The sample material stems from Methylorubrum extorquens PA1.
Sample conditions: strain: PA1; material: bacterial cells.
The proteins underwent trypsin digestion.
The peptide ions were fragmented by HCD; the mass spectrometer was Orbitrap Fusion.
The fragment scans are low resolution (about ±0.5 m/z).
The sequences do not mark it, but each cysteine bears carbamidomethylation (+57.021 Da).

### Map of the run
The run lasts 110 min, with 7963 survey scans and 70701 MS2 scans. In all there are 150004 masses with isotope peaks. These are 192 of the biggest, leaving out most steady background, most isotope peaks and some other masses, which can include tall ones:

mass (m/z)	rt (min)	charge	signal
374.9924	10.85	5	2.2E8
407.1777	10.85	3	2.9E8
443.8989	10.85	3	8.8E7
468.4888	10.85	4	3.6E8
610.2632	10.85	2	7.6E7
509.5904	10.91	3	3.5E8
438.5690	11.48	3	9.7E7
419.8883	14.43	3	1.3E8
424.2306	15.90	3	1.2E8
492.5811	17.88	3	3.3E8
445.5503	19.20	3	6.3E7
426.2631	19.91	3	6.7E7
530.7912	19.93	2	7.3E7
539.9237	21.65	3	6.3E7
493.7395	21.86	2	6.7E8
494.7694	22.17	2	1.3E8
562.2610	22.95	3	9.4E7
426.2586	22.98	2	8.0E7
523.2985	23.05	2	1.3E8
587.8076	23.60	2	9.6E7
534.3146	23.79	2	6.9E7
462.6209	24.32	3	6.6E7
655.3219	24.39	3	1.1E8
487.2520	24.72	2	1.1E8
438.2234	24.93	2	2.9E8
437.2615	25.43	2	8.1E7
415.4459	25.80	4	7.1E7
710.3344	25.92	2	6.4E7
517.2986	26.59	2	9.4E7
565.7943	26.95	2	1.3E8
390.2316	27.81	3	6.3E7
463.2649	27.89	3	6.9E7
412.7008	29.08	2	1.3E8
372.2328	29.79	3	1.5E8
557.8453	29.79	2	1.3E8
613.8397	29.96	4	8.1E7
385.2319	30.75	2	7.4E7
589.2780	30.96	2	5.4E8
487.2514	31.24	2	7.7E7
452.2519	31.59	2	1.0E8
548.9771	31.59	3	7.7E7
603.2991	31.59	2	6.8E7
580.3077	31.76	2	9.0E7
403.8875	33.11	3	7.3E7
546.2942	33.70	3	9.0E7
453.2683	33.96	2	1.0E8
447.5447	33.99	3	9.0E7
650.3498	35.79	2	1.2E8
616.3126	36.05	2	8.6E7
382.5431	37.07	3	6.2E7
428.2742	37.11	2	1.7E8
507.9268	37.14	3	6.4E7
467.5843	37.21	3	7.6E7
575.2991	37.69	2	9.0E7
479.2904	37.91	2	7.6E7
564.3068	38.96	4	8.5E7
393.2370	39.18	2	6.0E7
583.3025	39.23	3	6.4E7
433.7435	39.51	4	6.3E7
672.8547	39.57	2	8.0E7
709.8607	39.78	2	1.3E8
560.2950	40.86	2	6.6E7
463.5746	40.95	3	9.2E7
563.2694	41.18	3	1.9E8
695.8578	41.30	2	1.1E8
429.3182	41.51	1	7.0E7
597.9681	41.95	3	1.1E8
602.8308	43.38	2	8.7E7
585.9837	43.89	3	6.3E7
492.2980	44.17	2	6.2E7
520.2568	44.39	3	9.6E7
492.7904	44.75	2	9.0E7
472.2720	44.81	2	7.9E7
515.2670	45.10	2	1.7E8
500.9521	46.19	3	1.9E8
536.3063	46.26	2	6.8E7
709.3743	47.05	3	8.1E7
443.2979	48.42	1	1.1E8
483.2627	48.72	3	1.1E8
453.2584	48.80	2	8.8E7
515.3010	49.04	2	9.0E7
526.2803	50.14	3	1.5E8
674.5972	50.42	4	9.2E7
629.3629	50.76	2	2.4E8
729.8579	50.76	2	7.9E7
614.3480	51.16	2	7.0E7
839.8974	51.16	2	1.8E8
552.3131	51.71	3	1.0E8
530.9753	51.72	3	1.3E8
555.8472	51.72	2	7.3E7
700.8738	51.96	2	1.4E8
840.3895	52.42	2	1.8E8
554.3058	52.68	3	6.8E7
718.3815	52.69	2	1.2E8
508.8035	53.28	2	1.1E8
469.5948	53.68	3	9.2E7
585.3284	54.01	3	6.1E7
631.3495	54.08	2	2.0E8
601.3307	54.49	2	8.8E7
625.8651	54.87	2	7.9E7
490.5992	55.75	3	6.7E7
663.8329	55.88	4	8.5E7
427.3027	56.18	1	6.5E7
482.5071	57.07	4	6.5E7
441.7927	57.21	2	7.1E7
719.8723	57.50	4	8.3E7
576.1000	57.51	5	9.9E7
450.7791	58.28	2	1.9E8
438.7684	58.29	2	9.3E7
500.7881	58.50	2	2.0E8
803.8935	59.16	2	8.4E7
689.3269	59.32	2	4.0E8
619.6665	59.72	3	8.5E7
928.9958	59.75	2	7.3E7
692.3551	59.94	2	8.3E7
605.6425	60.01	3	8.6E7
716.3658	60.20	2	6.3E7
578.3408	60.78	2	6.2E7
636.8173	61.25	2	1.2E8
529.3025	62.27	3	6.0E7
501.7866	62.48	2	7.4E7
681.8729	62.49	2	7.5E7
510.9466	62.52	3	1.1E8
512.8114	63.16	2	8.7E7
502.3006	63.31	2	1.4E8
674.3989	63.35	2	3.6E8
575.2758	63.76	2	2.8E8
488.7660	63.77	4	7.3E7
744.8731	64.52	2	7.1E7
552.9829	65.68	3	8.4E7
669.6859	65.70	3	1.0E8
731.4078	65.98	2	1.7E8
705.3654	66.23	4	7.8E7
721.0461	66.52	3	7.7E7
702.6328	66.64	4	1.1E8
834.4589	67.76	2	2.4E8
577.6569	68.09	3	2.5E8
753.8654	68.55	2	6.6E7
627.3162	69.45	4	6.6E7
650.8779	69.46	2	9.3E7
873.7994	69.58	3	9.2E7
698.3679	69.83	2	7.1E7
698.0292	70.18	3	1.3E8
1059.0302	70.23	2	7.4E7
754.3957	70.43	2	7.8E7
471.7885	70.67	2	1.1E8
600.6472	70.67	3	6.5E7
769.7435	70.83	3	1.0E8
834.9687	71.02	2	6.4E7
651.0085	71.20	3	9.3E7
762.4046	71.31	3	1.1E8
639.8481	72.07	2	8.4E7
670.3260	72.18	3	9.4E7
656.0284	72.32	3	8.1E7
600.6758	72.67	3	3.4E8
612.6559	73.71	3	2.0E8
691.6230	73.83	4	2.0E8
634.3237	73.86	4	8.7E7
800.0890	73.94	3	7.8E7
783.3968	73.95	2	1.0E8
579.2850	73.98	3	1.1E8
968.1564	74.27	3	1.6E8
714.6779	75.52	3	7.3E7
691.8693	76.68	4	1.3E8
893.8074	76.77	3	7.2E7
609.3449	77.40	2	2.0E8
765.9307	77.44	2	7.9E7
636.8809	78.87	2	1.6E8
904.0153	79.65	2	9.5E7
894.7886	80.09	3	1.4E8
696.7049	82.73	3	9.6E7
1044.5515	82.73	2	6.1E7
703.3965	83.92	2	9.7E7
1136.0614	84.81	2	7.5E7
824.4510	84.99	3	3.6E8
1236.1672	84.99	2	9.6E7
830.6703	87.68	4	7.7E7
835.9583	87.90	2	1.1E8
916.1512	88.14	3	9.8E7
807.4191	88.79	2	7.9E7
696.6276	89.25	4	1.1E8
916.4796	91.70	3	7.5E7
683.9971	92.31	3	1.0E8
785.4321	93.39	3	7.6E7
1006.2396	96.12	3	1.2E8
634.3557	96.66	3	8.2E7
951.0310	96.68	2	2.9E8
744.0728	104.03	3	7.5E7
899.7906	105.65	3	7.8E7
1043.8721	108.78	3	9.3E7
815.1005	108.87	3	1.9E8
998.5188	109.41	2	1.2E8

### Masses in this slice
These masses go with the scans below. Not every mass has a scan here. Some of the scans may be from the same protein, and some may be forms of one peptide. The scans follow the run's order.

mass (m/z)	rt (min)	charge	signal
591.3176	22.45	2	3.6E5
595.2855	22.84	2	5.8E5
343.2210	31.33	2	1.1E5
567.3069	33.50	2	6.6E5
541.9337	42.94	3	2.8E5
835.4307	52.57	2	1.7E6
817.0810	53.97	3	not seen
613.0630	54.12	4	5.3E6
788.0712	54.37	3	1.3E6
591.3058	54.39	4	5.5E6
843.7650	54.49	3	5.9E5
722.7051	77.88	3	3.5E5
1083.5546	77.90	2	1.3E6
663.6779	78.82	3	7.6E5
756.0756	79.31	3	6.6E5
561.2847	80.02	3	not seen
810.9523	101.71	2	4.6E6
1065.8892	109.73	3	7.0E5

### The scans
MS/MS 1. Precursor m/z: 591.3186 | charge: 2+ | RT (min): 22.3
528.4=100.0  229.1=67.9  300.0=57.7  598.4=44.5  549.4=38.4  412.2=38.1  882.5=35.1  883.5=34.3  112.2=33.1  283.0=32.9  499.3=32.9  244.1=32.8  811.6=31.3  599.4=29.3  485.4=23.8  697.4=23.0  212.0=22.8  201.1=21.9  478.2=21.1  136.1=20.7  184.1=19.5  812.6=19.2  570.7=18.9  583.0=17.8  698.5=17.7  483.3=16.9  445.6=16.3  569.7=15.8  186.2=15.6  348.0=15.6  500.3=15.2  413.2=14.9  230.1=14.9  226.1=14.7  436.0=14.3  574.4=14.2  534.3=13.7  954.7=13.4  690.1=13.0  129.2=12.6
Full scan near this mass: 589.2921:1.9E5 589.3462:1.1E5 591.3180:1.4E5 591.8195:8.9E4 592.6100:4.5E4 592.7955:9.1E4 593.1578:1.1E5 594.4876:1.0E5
Call: NNAANVVSPAPK (confidence 0.99)
Source protein: Putative extracellular ligand-binding receptor (TK0001_6051, A0A2N9AZ63, Methylorubrum extorquens)
Marked peaks:
  244.1 y2
  412.2 y4
  499.3 y5
  598.4 y6
  697.4 y7
  811.6 y8
  882.5 y9
  534.3 y11²⁺
  229.1 b2
  485.4 b5
  129.2 y1-H2O
  226.1 y2-H2O
  212.0 b2-NH3
  283.0 b3-NH3
  201.1 a2
  300.0 b3 or y6²⁺
  413.2 y4 M+1
  812.6 y8 M+1

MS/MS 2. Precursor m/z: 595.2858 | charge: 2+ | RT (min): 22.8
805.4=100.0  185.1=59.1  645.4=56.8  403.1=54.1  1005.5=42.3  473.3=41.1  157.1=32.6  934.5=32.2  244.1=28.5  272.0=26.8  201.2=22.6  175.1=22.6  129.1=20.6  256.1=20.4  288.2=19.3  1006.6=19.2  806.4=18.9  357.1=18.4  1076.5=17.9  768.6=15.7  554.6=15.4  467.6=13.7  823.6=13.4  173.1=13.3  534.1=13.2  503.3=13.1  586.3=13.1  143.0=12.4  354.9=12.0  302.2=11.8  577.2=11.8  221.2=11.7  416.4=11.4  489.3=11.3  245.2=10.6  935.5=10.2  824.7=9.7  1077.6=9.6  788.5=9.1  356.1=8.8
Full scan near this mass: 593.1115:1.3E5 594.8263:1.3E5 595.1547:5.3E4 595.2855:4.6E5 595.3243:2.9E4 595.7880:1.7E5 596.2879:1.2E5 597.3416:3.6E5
Call: IAAECGDGQIR (confidence 0.99)
Source protein: Putative ferredoxin--nitrite reductase (NirA-like) (TK0001_0820, A0A2N9AJL8, Methylorubrum extorquens)
Marked peaks:
  175.1 y1
  288.2 y2
  416.4 y3
  473.3 y4
  645.4 y6
  805.4 y7
  403.1 y7²⁺
  934.5 y8
  1005.5 y9
  503.3 y9²⁺
  1076.5 y10
  185.1 b2
  256.1 b3
  157.1 a2
  586.3 parent-H2O²⁺
  806.4 y7 M+1
  935.5 y8 M+1
  1006.6 y9 M+1
  1077.6 y10 M+1

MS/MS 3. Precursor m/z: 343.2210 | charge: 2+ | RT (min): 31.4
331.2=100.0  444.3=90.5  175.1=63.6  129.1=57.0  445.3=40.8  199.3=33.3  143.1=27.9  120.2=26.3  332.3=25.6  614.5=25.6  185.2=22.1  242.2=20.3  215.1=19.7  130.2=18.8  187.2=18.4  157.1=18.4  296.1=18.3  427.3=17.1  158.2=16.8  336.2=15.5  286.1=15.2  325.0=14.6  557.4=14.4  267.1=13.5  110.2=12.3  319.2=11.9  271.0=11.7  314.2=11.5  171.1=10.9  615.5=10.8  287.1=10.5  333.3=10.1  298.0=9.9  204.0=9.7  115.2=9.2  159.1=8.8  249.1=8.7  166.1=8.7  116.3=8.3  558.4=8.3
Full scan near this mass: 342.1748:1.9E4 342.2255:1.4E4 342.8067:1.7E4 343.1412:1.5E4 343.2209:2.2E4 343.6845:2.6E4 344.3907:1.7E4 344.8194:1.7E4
Call: AGLIGVR (confidence 0.99)
Source protein: Precorrin-6A synthase [deacetylating] (BK022_24095, A0A1S1P0W6, Methylorubrum extorquens)
Marked peaks:
  175.1 y1
  331.2 y3
  444.3 y4
  557.4 y5
  614.5 y6
  129.1 b2
  242.2 b3
  157.1 y1-H2O
  314.2 y3-NH3
  427.3 y4-NH3
  615.5 y6 M+1

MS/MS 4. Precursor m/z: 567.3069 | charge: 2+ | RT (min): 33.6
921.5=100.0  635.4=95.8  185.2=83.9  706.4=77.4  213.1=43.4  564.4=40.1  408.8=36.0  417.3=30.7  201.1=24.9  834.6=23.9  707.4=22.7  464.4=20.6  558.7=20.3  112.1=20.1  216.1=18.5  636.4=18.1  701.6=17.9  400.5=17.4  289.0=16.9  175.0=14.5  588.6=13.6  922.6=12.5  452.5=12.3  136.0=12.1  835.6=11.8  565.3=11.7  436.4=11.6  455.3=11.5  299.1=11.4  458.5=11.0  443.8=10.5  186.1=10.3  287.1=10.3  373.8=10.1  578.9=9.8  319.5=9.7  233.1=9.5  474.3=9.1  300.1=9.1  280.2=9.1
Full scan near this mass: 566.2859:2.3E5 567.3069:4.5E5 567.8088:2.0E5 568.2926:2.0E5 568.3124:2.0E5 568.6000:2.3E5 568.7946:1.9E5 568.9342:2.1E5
Call: VLSQAAFQGGR (confidence 0.99)
Source protein: Putative extracellular ligand-binding receptor (TK0001_6051, A0A2N9AZ63, Methylorubrum extorquens)
Marked peaks:
  175.0 y1
  289.0 y3
  417.3 y4
  564.4 y5
  635.4 y6
  706.4 y7
  834.6 y8
  921.5 y9
  213.1 b2
  185.2 a2
  558.7 parent-H2O²⁺
  565.3 y5 M+1
  636.4 y6 M+1
  707.4 y7 M+1
  835.6 y8 M+1
  922.6 y9 M+1

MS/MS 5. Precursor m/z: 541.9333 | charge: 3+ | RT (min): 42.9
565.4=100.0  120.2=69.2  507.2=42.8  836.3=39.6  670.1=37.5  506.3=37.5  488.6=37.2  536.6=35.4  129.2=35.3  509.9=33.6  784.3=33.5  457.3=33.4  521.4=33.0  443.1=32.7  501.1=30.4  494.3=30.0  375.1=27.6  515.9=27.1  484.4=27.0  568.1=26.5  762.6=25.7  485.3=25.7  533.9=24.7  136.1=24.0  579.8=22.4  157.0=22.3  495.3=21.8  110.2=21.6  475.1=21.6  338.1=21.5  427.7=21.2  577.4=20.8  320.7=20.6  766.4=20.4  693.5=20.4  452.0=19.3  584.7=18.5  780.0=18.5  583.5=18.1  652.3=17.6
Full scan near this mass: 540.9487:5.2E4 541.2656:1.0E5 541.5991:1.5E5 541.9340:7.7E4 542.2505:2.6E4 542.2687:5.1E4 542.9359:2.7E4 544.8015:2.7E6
Call: RQGPEESFQAFTAR (confidence 0.90)
Source protein: Putative ferredoxin--nitrite reductase (NirA-like) (TK0001_0820, A0A2N9AJL8, Methylorubrum extorquens)
Marked peaks:
  494.3 y4
  565.4 y5
  693.5 y6
  670.1 y12²⁺
  568.1 b5
  784.3 b7
  157.0 y1-H2O
  766.4 b7-H2O
  457.3 b8-H2O²⁺
  521.4 b9-H2O²⁺
  129.2 a1
  120.2 imm F

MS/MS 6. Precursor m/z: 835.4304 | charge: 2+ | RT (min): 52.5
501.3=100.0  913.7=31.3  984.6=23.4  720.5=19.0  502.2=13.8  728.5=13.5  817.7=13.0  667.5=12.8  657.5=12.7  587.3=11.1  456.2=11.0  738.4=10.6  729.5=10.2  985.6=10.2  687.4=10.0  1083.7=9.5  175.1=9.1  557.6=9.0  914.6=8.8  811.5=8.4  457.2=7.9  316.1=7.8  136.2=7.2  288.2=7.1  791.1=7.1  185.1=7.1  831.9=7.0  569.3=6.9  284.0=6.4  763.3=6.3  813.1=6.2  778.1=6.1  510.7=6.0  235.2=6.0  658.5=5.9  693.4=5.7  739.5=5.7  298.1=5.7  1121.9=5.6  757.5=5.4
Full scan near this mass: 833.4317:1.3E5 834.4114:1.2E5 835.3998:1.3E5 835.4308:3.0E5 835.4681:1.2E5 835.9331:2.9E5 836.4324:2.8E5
Call: EADLSAVAGQAGVPQTR (confidence 0.99)
Source protein: Malonyl-CoA synthase (KEC54_04375, A0AAX3WGX5, Methylorubrum extorquens)
Marked peaks:
  175.1 y1
  501.3 y4
  657.5 y6
  728.5 y7
  913.7 y9
  984.6 y10
  1083.7 y11
  316.1 b3
  587.3 b6
  757.5 b8
  298.1 b3-H2O
  569.3 b6-H2O
  288.2 a3
  502.2 y4 M+1
  658.5 y6 M+1
  914.6 y9 M+1
  985.6 y10 M+1

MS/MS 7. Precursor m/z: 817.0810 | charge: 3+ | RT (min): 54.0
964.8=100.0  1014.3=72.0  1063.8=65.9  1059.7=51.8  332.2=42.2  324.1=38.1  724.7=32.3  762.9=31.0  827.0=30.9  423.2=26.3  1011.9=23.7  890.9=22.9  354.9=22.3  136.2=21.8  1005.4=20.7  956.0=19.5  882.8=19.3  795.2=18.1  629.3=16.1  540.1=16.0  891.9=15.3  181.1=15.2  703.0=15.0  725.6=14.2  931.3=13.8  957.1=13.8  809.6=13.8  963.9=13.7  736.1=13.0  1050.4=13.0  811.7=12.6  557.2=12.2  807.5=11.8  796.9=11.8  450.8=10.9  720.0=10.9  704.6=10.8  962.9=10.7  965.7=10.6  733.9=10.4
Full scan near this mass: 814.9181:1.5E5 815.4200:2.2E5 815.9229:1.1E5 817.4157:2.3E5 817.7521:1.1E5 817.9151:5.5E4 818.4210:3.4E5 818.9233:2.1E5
Call: YCVVFQTLNHKPELSVNASRS (confidence 0.90)
Source protein: OsmC family protein (BK022_15310, A0A1S1NZ19, Methylorubrum extorquens)
Marked peaks:
  1059.7 y10
  720.0 y13²⁺
  827.0 y15²⁺
  890.9 y16²⁺
  964.8 y17²⁺
  1014.3 y18²⁺
  1063.8 y19²⁺
  762.9 y20³⁺
  324.1 b2
  423.2 b3
  332.2 y3-NH3
  136.2 imm Y

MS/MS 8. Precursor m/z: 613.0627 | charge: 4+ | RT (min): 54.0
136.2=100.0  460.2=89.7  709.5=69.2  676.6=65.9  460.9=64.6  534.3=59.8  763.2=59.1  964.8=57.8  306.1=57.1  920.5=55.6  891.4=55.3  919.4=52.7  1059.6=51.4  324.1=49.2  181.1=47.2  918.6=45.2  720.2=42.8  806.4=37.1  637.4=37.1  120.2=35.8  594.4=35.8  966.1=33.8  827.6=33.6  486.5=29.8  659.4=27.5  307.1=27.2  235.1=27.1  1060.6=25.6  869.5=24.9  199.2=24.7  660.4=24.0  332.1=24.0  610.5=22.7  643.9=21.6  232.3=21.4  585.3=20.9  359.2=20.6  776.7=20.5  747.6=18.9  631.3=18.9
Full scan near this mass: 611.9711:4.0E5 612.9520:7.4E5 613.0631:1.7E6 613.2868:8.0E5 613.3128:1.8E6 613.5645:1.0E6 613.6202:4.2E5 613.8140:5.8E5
The same neutral mass as scan 7, at another charge and at about the same time. Recurring here: scan 7's b2, y10, y16²⁺ and y17²⁺.
Call: YCVVFQTLNHKPELSVNASRS (confidence 0.99)
Source protein: OsmC family protein (BK022_15310, A0A1S1NZ19, Methylorubrum extorquens)
Marked peaks:
  534.3 y5
  1059.6 y10
  776.7 y14²⁺
  891.4 y16²⁺
  964.8 y17²⁺
  676.6 y18³⁺
  709.5 y19³⁺
  324.1 b2
  332.1 y3-NH3
  585.3 y11-H2O²⁺
  306.1 b2-H2O
  594.4 y11²⁺ or y16³⁺
  720.2 y13²⁺ or y7
  120.2 imm F
  136.2 imm Y
  1060.6 y10 M+1

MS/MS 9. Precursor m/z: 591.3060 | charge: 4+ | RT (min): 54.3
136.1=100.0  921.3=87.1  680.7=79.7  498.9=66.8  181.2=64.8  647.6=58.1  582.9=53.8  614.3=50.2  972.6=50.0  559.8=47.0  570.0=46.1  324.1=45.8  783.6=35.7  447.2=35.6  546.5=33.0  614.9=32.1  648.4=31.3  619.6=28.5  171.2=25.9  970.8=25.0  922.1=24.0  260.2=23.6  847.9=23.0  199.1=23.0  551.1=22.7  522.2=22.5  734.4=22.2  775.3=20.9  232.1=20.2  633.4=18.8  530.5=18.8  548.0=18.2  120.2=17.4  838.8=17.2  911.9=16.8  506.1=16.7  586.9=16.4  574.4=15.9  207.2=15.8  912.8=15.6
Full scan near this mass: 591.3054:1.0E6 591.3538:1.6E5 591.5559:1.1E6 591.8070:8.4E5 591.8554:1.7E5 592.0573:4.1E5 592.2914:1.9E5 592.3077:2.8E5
Compared with scan 7, this peptide measures about 87.03 Da lighter. The peaks in common include that scan's b2. Moved by the same mass, divided by the ion's charge: scan 7's y10 to 972.6 (y9 here), y15²⁺ to 783.6 (y14²⁺ here), y17²⁺ to 921.3 (y16²⁺ here), y18²⁺ to 970.8 (y17²⁺ here).
Call: YCVVFQTLNHKPELSVNASR (confidence 0.99)
Source protein: OsmC family protein (BK022_15310, A0A1S1NZ19, Methylorubrum extorquens)
Marked peaks:
  447.2 y4
  546.5 y5
  633.4 y6
  972.6 y9
  551.1 y10²⁺
  619.6 y11²⁺
  783.6 y14²⁺
  847.9 y15²⁺
  921.3 y16²⁺
  970.8 y17²⁺
  647.6 y17³⁺
  680.7 y18³⁺
  324.1 b2
  522.2 b4
  586.9 parent-H2O⁴⁺
  120.2 imm F
  136.1 imm Y

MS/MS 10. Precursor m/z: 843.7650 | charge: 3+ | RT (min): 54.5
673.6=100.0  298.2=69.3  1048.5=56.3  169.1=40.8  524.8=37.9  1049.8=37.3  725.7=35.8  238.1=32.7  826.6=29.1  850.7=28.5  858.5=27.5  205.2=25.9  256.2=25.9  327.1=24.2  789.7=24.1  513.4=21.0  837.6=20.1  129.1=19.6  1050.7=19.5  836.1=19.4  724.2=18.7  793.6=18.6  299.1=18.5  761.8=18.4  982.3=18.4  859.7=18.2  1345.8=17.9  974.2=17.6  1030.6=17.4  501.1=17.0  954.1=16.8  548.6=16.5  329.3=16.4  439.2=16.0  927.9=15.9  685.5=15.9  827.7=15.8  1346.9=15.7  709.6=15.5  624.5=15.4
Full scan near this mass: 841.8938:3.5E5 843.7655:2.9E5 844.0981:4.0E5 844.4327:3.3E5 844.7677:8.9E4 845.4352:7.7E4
Call: MTGGLAAGQAPASAPAEPTGPDAIHIK (confidence 0.60); else something else (confidence 0.40)
Source protein: Putative ferredoxin--nitrite reductase (NirA-like) (TK0001_0820, A0A2N9AJL8, Methylorubrum extorquens), if the peptide is right
Marked peaks:
  793.6 y7
  850.7 y8
  1048.5 y10
  524.8 y10²⁺
  1345.8 y13
  673.6 y13²⁺
  624.5 y19³⁺
  858.5 b10
  129.1 y1-H2O
  1030.6 y10-H2O
  329.3 b4-H2O
  513.4 b6-H2O
  548.6 b13-H2O²⁺
  205.2 a2
  1346.9 y13 M+1

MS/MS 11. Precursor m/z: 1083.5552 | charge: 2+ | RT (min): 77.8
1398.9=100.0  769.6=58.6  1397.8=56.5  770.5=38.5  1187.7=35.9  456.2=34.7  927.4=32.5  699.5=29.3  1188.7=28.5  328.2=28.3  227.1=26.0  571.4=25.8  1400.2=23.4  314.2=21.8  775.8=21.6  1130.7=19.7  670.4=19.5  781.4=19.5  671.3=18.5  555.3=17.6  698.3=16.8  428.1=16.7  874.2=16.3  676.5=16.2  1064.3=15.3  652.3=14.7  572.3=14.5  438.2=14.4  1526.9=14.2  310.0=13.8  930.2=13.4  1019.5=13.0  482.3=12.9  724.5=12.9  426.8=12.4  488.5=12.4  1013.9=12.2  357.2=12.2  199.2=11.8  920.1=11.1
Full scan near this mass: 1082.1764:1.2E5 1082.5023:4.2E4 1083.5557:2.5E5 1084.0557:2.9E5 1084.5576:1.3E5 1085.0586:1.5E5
Call: VVDPETGAPLGPEEVGMIEVK (confidence 0.90)
Source protein: Malonyl-CoA synthase (KEC54_04375, A0AAX3WGX5, Methylorubrum extorquens)
Marked peaks:
  488.5 y4
  676.5 y6
  1130.7 y10
  1187.7 y11
  1397.8 y13
  699.5 y13²⁺
  927.4 y18²⁺
  199.2 b2
  314.2 b3
  698.3 b7
  769.6 b8
  670.4 a7
  1188.7 y11 M+1

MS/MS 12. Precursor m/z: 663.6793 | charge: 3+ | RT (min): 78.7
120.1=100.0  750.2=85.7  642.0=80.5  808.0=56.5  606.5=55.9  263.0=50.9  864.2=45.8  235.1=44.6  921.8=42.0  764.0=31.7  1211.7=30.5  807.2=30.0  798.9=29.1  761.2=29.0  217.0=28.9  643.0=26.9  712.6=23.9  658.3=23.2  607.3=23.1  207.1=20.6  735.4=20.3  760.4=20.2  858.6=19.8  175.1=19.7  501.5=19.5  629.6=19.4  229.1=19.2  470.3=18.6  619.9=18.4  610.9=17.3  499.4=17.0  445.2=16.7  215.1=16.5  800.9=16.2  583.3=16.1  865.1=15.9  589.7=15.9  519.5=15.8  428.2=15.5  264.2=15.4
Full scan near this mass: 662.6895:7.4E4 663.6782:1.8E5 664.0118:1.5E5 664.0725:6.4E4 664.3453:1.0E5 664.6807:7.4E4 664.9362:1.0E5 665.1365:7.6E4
Call: FDLDTDAPQEKLDQLLK (confidence 0.99)
Source protein: OsmC family protein (BK022_15310, A0A1S1NZ19, Methylorubrum extorquens)
Marked peaks:
  501.5 y4
  1211.7 y10
  606.5 y10²⁺
  642.0 y11²⁺
  750.2 y13²⁺
  807.2 y14²⁺
  864.2 y15²⁺
  263.0 b2
  760.4 b7-H2O
  235.1 a2
  921.8 y16²⁺ or b16²⁺
  120.1 imm F

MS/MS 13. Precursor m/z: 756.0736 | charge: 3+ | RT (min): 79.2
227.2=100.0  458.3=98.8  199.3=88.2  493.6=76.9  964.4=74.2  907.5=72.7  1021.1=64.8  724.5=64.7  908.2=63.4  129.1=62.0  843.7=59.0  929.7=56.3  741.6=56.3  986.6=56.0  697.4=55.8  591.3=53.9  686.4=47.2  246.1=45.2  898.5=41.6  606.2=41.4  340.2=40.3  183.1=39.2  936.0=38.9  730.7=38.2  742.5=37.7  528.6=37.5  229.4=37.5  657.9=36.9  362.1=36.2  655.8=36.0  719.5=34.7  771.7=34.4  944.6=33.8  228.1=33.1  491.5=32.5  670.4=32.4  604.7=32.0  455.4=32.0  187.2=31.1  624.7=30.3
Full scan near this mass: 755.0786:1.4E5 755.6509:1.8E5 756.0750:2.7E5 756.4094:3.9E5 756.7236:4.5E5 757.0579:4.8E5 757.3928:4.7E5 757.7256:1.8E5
Call: LLLIEYEAVRPIDPADPDAR (confidence 0.80); else something else (confidence 0.20)
Source protein: NUDIX domain-containing protein (BK022_14200, A0A1S1NZJ9, Methylorubrum extorquens), if the peptide is right
Marked peaks:
  246.1 y2
  458.3 y4
  741.6 y7
  907.5 y16²⁺
  964.4 y17²⁺
  227.2 b2
  340.2 b3
  199.3 a2

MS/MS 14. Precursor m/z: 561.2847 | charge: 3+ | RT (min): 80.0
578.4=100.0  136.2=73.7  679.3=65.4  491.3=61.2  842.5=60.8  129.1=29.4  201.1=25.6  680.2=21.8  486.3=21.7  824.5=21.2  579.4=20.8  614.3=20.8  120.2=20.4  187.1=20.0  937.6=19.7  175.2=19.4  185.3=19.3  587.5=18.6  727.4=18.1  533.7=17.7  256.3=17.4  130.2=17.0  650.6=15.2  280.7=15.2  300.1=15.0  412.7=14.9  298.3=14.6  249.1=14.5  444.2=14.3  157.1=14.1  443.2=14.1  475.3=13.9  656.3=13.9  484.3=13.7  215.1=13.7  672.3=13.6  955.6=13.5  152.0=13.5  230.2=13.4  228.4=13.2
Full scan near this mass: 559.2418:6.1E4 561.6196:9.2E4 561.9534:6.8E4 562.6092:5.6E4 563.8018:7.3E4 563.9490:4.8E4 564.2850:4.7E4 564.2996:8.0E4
Call: GADDLAAILYTSGTTGR (confidence 0.99)
Source protein: Malonyl-CoA synthase (KEC54_04375, A0AAX3WGX5, Methylorubrum extorquens)
Marked peaks:
  175.2 y1
  491.3 y5
  578.4 y6
  679.3 y7
  842.5 y8
  955.6 y9
  129.1 b2
  614.3 b7
  727.4 b8
  157.1 y1-H2O
  587.5 b12-H2O²⁺
  136.2 imm Y
  579.4 y6 M+1
  680.2 y7 M+1

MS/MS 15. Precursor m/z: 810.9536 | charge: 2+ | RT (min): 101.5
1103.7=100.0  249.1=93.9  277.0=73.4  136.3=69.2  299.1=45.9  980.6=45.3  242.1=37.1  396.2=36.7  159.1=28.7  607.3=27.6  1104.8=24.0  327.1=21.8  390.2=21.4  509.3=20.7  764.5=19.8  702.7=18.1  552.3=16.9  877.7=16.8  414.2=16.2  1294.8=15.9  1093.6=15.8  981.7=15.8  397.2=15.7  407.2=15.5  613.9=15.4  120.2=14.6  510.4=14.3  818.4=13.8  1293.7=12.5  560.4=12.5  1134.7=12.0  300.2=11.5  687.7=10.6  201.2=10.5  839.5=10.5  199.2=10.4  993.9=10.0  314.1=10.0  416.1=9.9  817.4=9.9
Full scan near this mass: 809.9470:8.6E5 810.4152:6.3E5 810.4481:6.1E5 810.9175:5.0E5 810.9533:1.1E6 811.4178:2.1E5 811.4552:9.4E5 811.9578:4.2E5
Call: unassigned

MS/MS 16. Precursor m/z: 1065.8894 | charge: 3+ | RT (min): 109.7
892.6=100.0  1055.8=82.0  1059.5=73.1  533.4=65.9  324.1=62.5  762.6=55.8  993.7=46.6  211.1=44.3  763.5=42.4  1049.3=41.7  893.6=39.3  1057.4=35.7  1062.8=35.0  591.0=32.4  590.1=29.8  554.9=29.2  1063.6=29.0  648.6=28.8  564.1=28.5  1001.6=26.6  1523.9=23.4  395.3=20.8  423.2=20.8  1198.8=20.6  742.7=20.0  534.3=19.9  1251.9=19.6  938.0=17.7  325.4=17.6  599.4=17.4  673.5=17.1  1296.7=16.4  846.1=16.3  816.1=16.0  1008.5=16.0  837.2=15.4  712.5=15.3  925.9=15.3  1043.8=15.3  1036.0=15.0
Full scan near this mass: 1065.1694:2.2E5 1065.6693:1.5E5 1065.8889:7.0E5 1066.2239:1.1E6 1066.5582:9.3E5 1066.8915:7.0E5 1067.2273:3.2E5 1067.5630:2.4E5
Call: SPDGPNATAVDTAVNIPILVWATPYVPFGGR (confidence 0.60); else something else (confidence 0.40)
Source protein: CoxB-like protein (TK0001_1603, A0A2N9ALJ1, Methylorubrum extorquens), if the peptide is right
Marked peaks:
  533.4 y5
  892.6 y8
  993.7 y9
  837.2 y15²⁺
  1036.0 y19²⁺
  564.1 b12²⁺
  599.4 b13²⁺
  1296.7 b14
  1523.9 b16
  762.6 b16²⁺
  1008.5 b11-NH3
  712.5 a8
  534.3 y5 M+1

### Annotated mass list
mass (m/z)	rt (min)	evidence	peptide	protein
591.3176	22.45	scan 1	NNAANVVSPAPK	Putative extracellular ligand-binding receptor (A0A2N9AZ63)
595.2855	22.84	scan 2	IAAECGDGQIR	Putative ferredoxin--nitrite reductase (NirA-like) (A0A2N9AJL8)
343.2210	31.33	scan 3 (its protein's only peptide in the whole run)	AGLIGVR	Precorrin-6A synthase [deacetylating] (A0A1S1P0W6) (rests on one peptide)
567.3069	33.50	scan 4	VLSQAAFQGGR	Putative extracellular ligand-binding receptor (A0A2N9AZ63)
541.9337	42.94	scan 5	RQGPEESFQAFTAR	Putative ferredoxin--nitrite reductase (NirA-like) (A0A2N9AJL8)
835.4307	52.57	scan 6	EADLSAVAGQAGVPQTR	Malonyl-CoA synthase (A0AAX3WGX5)
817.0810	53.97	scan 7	YCVVFQTLNHKPELSVNASRS	OsmC family protein (A0A1S1NZ19)
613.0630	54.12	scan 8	YCVVFQTLNHKPELSVNASRS	OsmC family protein (A0A1S1NZ19)
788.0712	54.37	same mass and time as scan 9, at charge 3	YCVVFQTLNHKPELSVNASR	OsmC family protein (A0A1S1NZ19)
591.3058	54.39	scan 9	YCVVFQTLNHKPELSVNASR	OsmC family protein (A0A1S1NZ19)
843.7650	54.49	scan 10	MTGGLAAGQAPASAPAEPTGPDAIHIK (uncertain)	Putative ferredoxin--nitrite reductase (NirA-like) (A0A2N9AJL8), if the peptide is right
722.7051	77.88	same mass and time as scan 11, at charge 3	VVDPETGAPLGPEEVGMIEVK	Malonyl-CoA synthase (A0AAX3WGX5)
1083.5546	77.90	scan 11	VVDPETGAPLGPEEVGMIEVK	Malonyl-CoA synthase (A0AAX3WGX5)
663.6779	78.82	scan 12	FDLDTDAPQEKLDQLLK	OsmC family protein (A0A1S1NZ19)
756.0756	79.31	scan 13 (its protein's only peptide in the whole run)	LLLIEYEAVRPIDPADPDAR (uncertain)	NUDIX domain-containing protein (A0A1S1NZJ9), if the peptide is right (rests on one peptide)
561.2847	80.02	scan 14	GADDLAAILYTSGTTGR	Malonyl-CoA synthase (A0AAX3WGX5)
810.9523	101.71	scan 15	unlabelled	-
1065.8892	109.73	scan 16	SPDGPNATAVDTAVNIPILVWATPYVPFGGR (uncertain)	CoxB-like protein (A0A2N9ALJ1), if the peptide is right

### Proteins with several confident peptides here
- Scans 1 and 4: 2 peptides of Putative extracellular ligand-binding receptor (TK0001_6051, A0A2N9AZ63, Methylorubrum extorquens). These scans cover residues 288-298 and 385-396 of its 403 residues.
- Scans 2 and 5: 2 peptides of Putative ferredoxin--nitrite reductase (NirA-like) (TK0001_0820, A0A2N9AJL8, Methylorubrum extorquens). These scans cover residues 395-405 and 563-576 of its 596 residues. Scan 10 may belong here too.
- Scans 6, 11 and 14: 3 peptides of Malonyl-CoA synthase (KEC54_04375, A0AAX3WGX5, Methylorubrum extorquens). These scans cover residues 117-133, 160-176 and 340-360 of its 510 residues.
- Scans 7, 8, 9 and 12: 3 peptides of OsmC family protein (BK022_15310, A0A1S1NZ19, Methylorubrum extorquens). These scans cover residues 128-144 and 149-169 of its 169 residues.